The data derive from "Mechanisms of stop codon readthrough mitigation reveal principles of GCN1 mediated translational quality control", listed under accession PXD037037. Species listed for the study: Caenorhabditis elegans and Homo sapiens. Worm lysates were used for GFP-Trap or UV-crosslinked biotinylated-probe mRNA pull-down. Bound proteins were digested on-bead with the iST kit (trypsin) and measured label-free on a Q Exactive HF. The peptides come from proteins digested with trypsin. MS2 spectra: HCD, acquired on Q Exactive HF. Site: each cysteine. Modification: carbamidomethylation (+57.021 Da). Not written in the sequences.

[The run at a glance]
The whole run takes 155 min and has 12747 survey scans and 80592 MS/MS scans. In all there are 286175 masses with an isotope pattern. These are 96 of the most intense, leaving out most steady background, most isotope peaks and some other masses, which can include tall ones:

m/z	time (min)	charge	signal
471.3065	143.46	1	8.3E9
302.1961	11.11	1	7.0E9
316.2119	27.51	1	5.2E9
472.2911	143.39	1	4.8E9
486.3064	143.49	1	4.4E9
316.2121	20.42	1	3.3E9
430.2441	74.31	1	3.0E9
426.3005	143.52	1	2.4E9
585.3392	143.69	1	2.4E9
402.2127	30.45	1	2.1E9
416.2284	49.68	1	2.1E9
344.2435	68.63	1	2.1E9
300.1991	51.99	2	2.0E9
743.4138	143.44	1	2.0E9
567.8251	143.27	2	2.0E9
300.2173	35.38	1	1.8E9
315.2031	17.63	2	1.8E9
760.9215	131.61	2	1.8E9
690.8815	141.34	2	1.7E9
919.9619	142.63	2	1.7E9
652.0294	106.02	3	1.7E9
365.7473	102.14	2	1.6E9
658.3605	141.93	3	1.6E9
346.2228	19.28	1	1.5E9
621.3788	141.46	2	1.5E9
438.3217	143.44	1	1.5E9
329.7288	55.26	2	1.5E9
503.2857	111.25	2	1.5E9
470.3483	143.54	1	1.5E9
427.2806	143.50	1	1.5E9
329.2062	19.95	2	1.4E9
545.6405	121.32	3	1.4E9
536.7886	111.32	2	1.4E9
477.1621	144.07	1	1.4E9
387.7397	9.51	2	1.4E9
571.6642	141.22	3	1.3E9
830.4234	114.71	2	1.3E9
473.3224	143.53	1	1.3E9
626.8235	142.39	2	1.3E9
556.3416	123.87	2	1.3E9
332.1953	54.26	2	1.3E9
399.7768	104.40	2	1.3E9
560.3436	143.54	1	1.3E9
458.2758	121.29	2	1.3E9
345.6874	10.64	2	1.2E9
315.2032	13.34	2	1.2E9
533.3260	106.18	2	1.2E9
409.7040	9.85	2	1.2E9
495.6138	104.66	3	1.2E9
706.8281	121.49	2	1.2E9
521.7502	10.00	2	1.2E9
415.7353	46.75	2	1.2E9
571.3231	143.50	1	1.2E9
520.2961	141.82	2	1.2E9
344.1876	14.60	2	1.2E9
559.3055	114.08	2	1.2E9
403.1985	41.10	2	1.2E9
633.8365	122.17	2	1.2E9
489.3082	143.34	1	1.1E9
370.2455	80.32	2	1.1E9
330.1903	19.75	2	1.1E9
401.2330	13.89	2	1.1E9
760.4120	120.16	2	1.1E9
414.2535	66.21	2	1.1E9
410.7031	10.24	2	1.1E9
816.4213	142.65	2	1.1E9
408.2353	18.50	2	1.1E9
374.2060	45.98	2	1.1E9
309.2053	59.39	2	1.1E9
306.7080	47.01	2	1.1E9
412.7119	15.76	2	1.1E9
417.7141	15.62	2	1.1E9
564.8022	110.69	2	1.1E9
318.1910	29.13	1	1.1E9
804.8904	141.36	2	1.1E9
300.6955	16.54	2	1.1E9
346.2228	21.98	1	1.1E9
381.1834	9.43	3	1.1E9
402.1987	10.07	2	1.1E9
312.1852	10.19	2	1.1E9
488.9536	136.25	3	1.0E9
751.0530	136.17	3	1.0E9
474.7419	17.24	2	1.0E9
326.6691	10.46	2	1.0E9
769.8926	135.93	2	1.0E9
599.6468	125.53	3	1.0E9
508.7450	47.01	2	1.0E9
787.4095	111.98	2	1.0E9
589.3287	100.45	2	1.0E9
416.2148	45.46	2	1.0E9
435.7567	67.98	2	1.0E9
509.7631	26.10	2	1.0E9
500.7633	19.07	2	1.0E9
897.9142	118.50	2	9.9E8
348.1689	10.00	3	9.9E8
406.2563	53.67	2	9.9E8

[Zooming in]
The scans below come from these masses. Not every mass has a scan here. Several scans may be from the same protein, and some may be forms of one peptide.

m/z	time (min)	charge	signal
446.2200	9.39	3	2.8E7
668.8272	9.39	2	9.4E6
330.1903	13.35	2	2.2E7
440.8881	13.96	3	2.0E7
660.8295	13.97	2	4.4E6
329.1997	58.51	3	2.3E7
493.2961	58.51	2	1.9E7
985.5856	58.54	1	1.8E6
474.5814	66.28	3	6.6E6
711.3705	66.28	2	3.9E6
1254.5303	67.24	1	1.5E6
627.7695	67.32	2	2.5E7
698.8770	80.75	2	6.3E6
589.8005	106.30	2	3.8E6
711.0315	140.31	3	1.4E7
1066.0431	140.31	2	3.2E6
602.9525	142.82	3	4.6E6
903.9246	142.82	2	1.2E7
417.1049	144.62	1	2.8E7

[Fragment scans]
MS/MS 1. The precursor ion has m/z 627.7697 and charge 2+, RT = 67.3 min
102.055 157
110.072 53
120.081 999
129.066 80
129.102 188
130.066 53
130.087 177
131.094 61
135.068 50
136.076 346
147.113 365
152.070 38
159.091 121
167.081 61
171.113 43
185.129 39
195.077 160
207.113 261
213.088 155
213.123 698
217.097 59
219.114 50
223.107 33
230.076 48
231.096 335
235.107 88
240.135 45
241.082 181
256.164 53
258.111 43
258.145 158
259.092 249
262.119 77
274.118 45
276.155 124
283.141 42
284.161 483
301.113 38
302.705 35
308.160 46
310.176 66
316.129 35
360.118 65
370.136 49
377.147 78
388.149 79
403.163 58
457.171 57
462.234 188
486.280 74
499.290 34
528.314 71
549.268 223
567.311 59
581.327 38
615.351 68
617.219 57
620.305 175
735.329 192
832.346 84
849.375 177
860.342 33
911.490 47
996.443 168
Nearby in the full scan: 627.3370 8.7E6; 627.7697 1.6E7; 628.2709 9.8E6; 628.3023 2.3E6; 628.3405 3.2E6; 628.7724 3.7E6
Assignment: EEFNDASWEK (99%)
Source protein: Calreticulin (crt-1, P27798)
Marked peaks:
a1: 102.055
immonium F: 120.081
y1-H2O: 129.102
y1-NH3: 130.087
y1: 147.113
immonium W: 159.091
int. ND: 230.076
a2: 231.096
b2-H2O: 241.082
y2-H2O: 258.145
b2: 259.092
int. FN: 262.119
int. SW: 274.118
y2: 276.155
int. NDA: 301.113
int. WE: 316.129
int. FND: 377.147
b3-H2O: 388.149
int. SWE: 403.163
y3: 462.234
y4: 549.268
b5-H2O: 617.219
y5: 620.305
y6: 735.329
y7-NH3: 832.346
y7: 849.375
y8: 996.443

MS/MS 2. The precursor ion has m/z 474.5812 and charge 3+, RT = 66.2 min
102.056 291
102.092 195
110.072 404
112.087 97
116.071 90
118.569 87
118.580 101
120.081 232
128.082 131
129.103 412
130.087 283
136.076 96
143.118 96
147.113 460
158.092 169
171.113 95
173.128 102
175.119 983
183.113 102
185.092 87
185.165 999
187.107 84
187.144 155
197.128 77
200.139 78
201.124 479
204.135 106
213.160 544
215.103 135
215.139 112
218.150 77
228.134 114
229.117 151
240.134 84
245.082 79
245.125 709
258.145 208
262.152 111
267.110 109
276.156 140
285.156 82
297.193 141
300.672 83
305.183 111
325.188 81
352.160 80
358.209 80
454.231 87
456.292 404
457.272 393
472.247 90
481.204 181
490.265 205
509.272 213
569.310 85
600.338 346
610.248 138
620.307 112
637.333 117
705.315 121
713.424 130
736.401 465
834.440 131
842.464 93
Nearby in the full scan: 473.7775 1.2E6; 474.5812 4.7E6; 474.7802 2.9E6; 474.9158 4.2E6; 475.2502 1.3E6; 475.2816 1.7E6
Assignment: VEDVHELPGGIEK (99%)
Source protein: Protein arginine N-methyltransferase 1 (prmt-1, Q9U2X0)
Marked peaks:
immonium E: 102.056
immonium H: 110.072
y1-H2O: 129.103
y1-NH3: 130.087
y1: 147.113
a2: 201.124
int. GGI: 228.134
b2: 229.117
y2-H2O: 258.145
y2: 276.156
y6 2+: 300.672
int. LPGG: 325.188
int. DVH: 352.160
int. PGGIE: 454.231
int. EDVH: 481.204
y9 2+: 490.265
y6: 600.338
y7: 713.424
y8: 842.464
Probably co-isolated: VIVQGFTGK, 2+, precursor 474.78. Ions: y2 204.135, b2 213.160, y3 305.183, y5 509.272, y6 637.333, y7 736.401

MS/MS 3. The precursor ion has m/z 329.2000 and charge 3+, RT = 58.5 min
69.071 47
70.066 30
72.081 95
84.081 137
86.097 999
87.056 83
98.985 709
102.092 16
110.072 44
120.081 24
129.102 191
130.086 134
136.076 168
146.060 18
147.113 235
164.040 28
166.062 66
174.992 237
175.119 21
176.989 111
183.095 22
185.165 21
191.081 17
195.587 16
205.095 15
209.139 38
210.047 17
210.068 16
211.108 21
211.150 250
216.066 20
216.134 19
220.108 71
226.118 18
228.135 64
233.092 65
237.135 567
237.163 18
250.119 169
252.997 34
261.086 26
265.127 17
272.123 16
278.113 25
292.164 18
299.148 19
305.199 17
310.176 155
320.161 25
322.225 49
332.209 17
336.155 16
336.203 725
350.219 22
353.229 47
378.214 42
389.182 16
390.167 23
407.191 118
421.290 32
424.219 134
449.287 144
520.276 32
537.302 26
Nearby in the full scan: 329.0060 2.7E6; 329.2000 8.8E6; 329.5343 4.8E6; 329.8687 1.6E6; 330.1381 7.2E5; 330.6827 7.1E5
Assignment: VHVILNYK (99%)
Source protein: Calreticulin (crt-1, P27798)
Marked peaks:
immonium V: 72.081
immonium K-NH3: 84.081
immonium L/I: 86.097
immonium N: 87.056
immonium H: 110.072
y1-H2O: 129.102
y1-NH3: 130.086
immonium Y: 136.076
y1: 147.113
a2: 209.139
int. LN: 228.135
b2: 237.135
int. NY-CO: 250.119
int. NY: 278.113
y2-H2O: 292.164
y2: 310.176
b3: 336.203
int. HVI: 350.219
y3-NH3: 407.191
a4: 421.290
y3: 424.219
b4: 449.287
y4-NH3: 520.276
y4: 537.302

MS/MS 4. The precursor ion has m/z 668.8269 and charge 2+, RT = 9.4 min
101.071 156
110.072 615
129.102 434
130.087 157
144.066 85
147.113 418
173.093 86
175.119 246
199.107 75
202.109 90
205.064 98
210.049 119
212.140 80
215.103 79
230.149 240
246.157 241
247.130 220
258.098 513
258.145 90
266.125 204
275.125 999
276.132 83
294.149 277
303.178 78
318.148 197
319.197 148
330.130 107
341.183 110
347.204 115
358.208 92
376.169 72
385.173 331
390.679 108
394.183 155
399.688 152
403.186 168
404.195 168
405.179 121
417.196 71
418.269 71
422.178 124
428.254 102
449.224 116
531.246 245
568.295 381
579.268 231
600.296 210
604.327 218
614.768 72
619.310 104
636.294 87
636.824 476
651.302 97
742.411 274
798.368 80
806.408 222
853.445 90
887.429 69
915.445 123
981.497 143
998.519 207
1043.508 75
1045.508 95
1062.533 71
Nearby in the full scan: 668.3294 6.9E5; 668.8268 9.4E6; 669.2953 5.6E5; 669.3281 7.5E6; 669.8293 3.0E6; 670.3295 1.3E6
Assignment: HHQQPTSVQM[Oxidation]K (99%)
Source protein: K Homology domain-containing protein (vgln-1, Q17832)
Marked peaks:
immonium Q: 101.071
immonium H: 110.072
y1-H2O: 129.102
y1-NH3: 130.087
y1: 147.113
y2-CH4SO: 230.149
a2: 247.130
b2: 275.125
y2: 294.149
y3-CH4SO: 358.208
b3-H2O: 385.173
int. HQQ: 394.183
b7-H2O 2+: 399.688
b3: 403.186
y3-H2O: 404.195
y3-NH3: 405.179
b8-H2O 2+: 449.224
b4: 531.246
y10-CH4SO 2+: 568.295
y10 2+: 600.296
p-CH4SO 2+: 636.824
y7-CH4SO: 742.411
b7-H2O: 798.368
y7: 806.408
b8: 915.445
b9: 1043.508
y9-NH3: 1045.508
y9: 1062.533

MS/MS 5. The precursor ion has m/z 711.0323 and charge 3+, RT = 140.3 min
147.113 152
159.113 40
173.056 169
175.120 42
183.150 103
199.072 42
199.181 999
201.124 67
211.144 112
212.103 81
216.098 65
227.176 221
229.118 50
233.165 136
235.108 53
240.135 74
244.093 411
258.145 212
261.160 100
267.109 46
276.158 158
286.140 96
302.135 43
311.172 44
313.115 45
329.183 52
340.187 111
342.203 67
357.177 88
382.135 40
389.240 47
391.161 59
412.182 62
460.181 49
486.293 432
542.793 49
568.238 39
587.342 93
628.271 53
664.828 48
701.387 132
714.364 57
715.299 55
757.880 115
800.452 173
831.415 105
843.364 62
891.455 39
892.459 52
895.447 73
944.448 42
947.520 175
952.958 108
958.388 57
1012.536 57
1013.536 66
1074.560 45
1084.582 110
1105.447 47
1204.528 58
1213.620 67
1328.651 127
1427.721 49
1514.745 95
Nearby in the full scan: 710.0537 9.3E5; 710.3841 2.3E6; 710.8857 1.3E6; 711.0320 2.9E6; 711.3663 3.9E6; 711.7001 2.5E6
Assignment: LLDGAFSVDEHFVNTPLEK (99%)
Source protein: Glucose-6-phosphate isomerase (gpi-1, Q7K707)
Marked peaks:
y1: 147.113
int. DG: 173.056
int. PL-CO: 183.150
a2: 199.181
int. LD-CO: 201.124
int. PL: 211.144
int. NT: 216.098
b2: 227.176
int. LD: 229.118
int. FS: 235.108
int. DGA: 244.093
y2-H2O: 258.145
int. EH: 267.109
y2: 276.158
int. LDG: 286.140
int. SVD: 302.135
int. PLE: 340.187
b3: 342.203
int. LDGA: 357.177
int. DEH: 382.135
y3: 389.240
int. DGAF: 391.161
y4: 486.293
y9 2+: 542.793
y5: 587.342
y11 2+: 664.828
y6: 701.387
y12 2+: 714.364
y13 2+: 757.880
y7: 800.452
y14 2+: 831.415
y16 2+: 895.447
y17-NH3 2+: 944.448
y8: 947.520
y17 2+: 952.958
y9: 1084.582
y10: 1213.620
y11: 1328.651
y12: 1427.721
y13: 1514.745

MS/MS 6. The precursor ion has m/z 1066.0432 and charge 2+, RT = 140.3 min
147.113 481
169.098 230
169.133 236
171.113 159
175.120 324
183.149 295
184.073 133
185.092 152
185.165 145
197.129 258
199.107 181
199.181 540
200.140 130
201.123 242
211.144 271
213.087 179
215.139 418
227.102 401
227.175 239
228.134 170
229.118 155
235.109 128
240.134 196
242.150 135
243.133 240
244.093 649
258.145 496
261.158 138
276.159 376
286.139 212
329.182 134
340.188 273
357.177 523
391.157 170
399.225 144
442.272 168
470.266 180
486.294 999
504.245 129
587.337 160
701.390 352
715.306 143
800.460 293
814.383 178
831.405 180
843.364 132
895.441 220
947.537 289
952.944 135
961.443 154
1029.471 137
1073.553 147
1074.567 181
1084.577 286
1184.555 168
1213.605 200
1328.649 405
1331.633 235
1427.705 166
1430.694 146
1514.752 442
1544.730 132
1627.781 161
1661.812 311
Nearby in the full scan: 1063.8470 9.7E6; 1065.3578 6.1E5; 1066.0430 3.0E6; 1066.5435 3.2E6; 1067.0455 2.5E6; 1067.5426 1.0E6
The same neutral mass as scan 5, in a different charge state and at about the same time. The peaks in common include scan 5's y9, y10, y11, y12, y13, y14 2+, y16 2+ and y17 2+.
Assignment: LLDGAFSVDEHFVNTPLEK (99%)
Source protein: Glucose-6-phosphate isomerase (gpi-1, Q7K707)
Marked peaks:
y1: 147.113
int. TP-CO: 171.113
int. PL-CO: 183.149
int. TP: 199.107
a2: 199.181
int. LD-CO: 201.123
int. PL: 211.144
int. LE-CO: 215.139
b2: 227.175
int. LD: 229.118
int. FS: 235.109
int. LE: 243.133
int. DGA: 244.093
y2-H2O: 258.145
y2: 276.159
int. LDG: 286.139
int. PLE: 340.188
int. LDGA: 357.177
b4: 399.225
b5: 470.266
y4: 486.294
y5: 587.337
y6: 701.390
y7: 800.460
b15-H2O 2+: 814.383
y14 2+: 831.405
y16 2+: 895.441
y8: 947.537
y17 2+: 952.944
b10-H2O: 1029.471
y9: 1084.577
b11: 1184.555
y10: 1213.605
y11: 1328.649
b12: 1331.633
y12: 1427.705
b13: 1430.694
y13: 1514.752
b14: 1544.730
b15-H2O: 1627.781
y14: 1661.812

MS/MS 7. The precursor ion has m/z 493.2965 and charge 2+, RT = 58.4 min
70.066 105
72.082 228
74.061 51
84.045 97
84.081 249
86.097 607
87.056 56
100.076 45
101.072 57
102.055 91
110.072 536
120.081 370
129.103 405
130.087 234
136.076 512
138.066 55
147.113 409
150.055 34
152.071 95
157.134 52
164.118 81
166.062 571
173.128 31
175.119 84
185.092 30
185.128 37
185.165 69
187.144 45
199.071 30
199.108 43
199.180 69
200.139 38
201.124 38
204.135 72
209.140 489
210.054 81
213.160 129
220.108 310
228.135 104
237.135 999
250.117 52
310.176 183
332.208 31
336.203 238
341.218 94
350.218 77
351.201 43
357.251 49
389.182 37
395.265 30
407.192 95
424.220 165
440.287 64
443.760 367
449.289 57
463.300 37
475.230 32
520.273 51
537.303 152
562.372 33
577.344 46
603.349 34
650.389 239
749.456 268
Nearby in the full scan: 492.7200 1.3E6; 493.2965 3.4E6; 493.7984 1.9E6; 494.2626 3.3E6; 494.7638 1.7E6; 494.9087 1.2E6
Same neutral mass as scan 3, at another charge and at about the same time. The peaks in common include scan 3's b2, b3, b4, y1, y2, y3 and y4.
Assignment: VHVILNYK (99%)
Source protein: Calreticulin (crt-1, P27798)
Marked peaks:
immonium V: 72.082
immonium K-NH3: 84.081
immonium L/I: 86.097
immonium N: 87.056
immonium H: 110.072
y1-H2O: 129.103
y1-NH3: 130.087
immonium Y: 136.076
y1: 147.113
int. VI-CO: 185.165
int. LN-CO: 200.139
a2: 209.140
int. VI: 213.160
int. LN: 228.135
b2: 237.135
y2: 310.176
b3: 336.203
int. ILN: 341.218
int. HVI: 350.218
y3-NH3: 407.192
y3: 424.220
int. VILN: 440.287
y7 2+: 443.760
b4: 449.289
int. HVIL: 463.300
y4-NH3: 520.273
y4: 537.303
b5: 562.372
y5: 650.389
y6: 749.456

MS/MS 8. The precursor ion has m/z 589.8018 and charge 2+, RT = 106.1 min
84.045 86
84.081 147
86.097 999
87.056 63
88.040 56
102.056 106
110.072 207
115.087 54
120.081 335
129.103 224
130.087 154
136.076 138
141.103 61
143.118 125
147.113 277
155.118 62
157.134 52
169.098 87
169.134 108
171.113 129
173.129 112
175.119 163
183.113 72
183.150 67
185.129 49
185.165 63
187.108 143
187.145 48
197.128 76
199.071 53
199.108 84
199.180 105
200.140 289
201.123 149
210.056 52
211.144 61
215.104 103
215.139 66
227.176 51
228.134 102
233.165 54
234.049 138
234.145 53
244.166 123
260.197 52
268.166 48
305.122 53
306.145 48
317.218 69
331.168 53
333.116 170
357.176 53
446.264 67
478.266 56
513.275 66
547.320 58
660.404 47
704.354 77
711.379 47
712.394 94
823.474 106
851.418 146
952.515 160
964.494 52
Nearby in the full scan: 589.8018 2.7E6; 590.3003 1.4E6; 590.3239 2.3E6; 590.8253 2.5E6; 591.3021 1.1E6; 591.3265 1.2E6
Assignment: VDIFEEEGLK (99%)
Source protein: Regulator of chromosome condensation (ran-3, Q18211)
Marked peaks:
immonium E-H2O: 84.045
immonium K-NH3: 84.081
immonium L/I: 86.097
immonium D: 88.040
immonium E: 102.056
immonium F: 120.081
y1-H2O: 129.103
y1-NH3: 130.087
y1: 147.113
a2: 187.108
b2: 215.104
y2: 260.197
y3: 317.218
y4: 446.264
y6: 704.354
y7: 851.418
y8: 964.494

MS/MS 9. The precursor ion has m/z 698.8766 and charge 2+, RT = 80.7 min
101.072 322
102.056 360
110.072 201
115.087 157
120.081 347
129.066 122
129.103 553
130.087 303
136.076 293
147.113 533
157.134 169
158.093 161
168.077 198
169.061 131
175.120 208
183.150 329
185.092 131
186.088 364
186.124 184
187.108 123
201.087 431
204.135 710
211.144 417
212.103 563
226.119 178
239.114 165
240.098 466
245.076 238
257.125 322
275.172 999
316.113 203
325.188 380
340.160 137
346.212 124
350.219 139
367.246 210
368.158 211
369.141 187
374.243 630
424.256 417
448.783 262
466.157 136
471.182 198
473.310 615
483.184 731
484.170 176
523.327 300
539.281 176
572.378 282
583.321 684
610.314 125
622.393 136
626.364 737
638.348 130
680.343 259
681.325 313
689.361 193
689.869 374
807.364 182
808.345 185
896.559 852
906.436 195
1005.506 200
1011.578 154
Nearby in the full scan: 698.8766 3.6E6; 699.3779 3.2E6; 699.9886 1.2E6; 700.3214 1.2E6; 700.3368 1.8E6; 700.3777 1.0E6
Assignment: QGAEDPNLVVVAGK (99%)
Source protein: K Homology domain-containing protein (vgln-1, Q17832)
Marked peaks:
a1: 101.072
immonium E: 102.056
int. GA: 129.066
y1-H2O: 129.103
y1-NH3: 130.087
y1: 147.113
a2: 158.093
b2-H2O: 168.077
b2-NH3: 169.061
b2: 186.088
y2-H2O: 186.124
y2-NH3: 187.108
int. AE: 201.087
y2: 204.135
int. PN: 212.103
b3-H2O: 239.114
b3-NH3: 240.098
int. ED: 245.076
b3: 257.125
y3: 275.172
int. AED: 316.113
int. PNL: 325.188
b4-H2O: 368.158
b4-NH3: 369.141
y4: 374.243
int. PNLV: 424.256
y9 2+: 448.783
y5: 473.310
b5-H2O: 483.184
b5-NH3: 484.170
int. PNLVV: 523.327
y6: 572.378
int. PNLVVV: 622.393
p-H2O 2+: 689.869
b8-H2O: 807.364
b8-NH3: 808.345
y9: 896.559
b9-H2O: 906.436
b10-H2O: 1005.506
y10: 1011.578

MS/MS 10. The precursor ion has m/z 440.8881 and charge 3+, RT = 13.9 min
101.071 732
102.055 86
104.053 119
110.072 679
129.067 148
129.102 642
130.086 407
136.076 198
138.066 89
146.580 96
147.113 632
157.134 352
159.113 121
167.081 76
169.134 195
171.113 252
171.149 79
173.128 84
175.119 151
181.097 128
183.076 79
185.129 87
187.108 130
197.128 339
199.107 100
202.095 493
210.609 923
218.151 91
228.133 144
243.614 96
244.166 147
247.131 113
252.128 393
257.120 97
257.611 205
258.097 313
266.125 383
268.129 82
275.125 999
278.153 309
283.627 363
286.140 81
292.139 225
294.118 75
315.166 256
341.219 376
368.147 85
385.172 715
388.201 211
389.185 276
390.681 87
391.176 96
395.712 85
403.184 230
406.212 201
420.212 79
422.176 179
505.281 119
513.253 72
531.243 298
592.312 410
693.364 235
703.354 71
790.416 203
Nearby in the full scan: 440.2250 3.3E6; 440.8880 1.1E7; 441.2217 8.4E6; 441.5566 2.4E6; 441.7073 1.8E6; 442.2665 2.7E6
Compared with scan 4, the neutral mass is about 16.00 Da lighter. The peaks in common include that scan's b2, b3, b4 and y1. Moved by the same mass: scan 4's y2 to 278.153, y7 to 790.416.
Assignment: HHQQPTSVQMK (99%)
Source protein: K Homology domain-containing protein (vgln-1, Q17832)
Marked peaks:
immonium Q: 101.071
immonium M: 104.053
immonium H: 110.072
y1-H2O: 129.102
y1-NH3: 130.086
b2 2+: 138.066
y1: 147.113
int. SV-CO: 159.113
int. PT-CO: 171.113
int. PT-H2O: 181.097
int. SV: 187.108
int. PT: 199.107
b3 2+: 202.095
int. VQ: 228.133
a2: 247.131
b4-NH3 2+: 257.611
b4 2+: 266.125
int. PTS-H2O: 268.129
b2: 275.125
y2: 278.153
int. PTS: 286.140
int. SVQ: 315.166
b3-H2O: 385.172
y3-H2O: 388.201
y3-NH3: 389.185
y7 2+: 395.712
b3: 403.184
y3: 406.212
y4: 505.281
b9-H2O 2+: 513.253
b4: 531.243
y5: 592.312
y6: 693.364
y7: 790.416

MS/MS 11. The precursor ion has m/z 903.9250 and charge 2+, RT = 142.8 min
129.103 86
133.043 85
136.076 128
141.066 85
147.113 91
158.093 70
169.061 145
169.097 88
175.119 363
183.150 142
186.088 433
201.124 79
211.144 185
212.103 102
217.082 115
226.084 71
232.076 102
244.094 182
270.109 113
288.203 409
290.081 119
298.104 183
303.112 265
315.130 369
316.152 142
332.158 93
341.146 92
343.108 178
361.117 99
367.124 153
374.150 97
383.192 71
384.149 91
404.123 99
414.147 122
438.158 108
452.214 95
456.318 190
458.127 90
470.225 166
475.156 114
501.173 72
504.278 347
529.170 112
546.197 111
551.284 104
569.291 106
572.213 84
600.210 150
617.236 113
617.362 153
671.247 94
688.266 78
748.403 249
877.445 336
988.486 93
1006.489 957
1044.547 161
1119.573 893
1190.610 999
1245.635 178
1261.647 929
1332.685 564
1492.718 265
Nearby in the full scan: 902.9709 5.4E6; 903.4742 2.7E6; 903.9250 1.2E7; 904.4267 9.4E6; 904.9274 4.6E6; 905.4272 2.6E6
Assignment: ANECAAAIEEMISELR (99%)
Source protein: K Homology domain-containing protein (vgln-1, Q17832)
Marked peaks:
immonium C(cam): 133.043
a2: 158.093
b2-NH3: 169.061
y1: 175.119
b2: 186.088
int. IS: 201.124
int. SE: 217.082
int. NE-H2O: 226.084
int. CA: 232.076
int. NE: 244.094
y2: 288.203
int. EC: 290.081
b3-NH3: 298.104
int. CAA: 303.112
b3: 315.130
int. ECA-H2O: 343.108
int. ECA: 361.117
int. CAAA: 374.150
int. NEC: 404.123
b4: 475.156
y4: 504.278
b5-NH3: 529.170
b5: 546.197
y9-H2O 2+: 551.284
b6-NH3: 600.210
b6: 617.236
y5: 617.362
b7-NH3: 671.247
b7: 688.266
y6: 748.403
y7: 877.445
y8-H2O: 988.486
y8: 1006.489
y9: 1119.573
y10: 1190.610
y11: 1261.647
y12: 1332.685
y13: 1492.718

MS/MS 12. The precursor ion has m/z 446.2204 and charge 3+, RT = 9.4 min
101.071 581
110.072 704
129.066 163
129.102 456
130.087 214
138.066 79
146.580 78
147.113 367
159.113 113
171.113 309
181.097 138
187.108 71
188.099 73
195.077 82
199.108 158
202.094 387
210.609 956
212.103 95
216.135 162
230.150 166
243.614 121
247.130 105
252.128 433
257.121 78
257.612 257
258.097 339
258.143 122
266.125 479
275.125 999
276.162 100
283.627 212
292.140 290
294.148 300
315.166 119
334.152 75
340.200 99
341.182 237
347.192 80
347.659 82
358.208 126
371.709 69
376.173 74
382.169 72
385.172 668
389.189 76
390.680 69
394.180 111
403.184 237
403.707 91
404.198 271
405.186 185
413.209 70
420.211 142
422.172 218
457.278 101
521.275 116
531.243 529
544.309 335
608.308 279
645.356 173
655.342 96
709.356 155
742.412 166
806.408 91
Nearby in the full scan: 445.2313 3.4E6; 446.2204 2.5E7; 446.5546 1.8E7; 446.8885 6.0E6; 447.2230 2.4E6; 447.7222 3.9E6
The same neutral mass as scan 4, at another charge and at about the same time. The peaks in common include that scan's b2, b3, b4, y1, y2 and y7.
Assignment: HHQQPTSVQM[Oxidation]K (99%)
Source protein: K Homology domain-containing protein (vgln-1, Q17832)
Marked peaks:
immonium Q: 101.071
immonium H: 110.072
y1-H2O: 129.102
y1-NH3: 130.087
b2 2+: 138.066
y1: 147.113
int. SV-CO: 159.113
int. PT-CO: 171.113
int. PT-H2O: 181.097
int. SV: 187.108
int. PT: 199.108
b3 2+: 202.094
y2-CH4SO: 230.150
a2: 247.130
b4-H2O 2+: 257.121
b4-NH3 2+: 257.612
b4 2+: 266.125
b2: 275.125
y2: 294.148
int. SVQ: 315.166
y3-CH4SO: 358.208
y7-CH4SO 2+: 371.709
b3-H2O: 385.172
int. HQQ: 394.180
b3: 403.184
y7 2+: 403.707
y3-H2O: 404.198
y4-CH4SO: 457.278
y4: 521.275
b4: 531.243
y5-CH4SO: 544.309
y5: 608.308
y6-CH4SO: 645.356
y6: 709.356
y7-CH4SO: 742.412
y7: 806.408

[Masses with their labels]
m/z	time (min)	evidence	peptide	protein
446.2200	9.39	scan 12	HHQQPTSVQM[Oxidation]K	vgln-1
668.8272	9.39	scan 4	HHQQPTSVQM[Oxidation]K	vgln-1
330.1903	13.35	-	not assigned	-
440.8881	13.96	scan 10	HHQQPTSVQMK	vgln-1
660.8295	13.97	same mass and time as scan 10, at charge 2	HHQQPTSVQMK	vgln-1
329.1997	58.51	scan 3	VHVILNYK	crt-1
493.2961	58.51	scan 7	VHVILNYK	crt-1
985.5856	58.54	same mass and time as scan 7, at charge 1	VHVILNYK	crt-1
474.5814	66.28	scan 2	VEDVHELPGGIEK	prmt-1
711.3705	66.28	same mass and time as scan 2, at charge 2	VEDVHELPGGIEK	prmt-1
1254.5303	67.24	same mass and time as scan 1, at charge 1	EEFNDASWEK	crt-1
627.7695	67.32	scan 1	EEFNDASWEK	crt-1
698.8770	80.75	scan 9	QGAEDPNLVVVAGK	vgln-1
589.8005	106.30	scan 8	VDIFEEEGLK	ran-3
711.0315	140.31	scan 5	LLDGAFSVDEHFVNTPLEK	gpi-1
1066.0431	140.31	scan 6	LLDGAFSVDEHFVNTPLEK	gpi-1
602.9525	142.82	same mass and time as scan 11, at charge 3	ANECAAAIEEMISELR	vgln-1
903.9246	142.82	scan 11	ANECAAAIEEMISELR	vgln-1
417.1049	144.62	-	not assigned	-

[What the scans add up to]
- Scans 1, 3 and 7: 2 peptides of Calreticulin (crt-1, P27798). These scans cover residues 21-30 and 139-146 of its 395 residues.
- Scans 4, 9, 10, 11 and 12: 3 peptides of K Homology domain-containing protein (vgln-1, Q17832). These scans cover residues 1060-1075, 1116-1129 and 1171-1181 of its 1220 residues.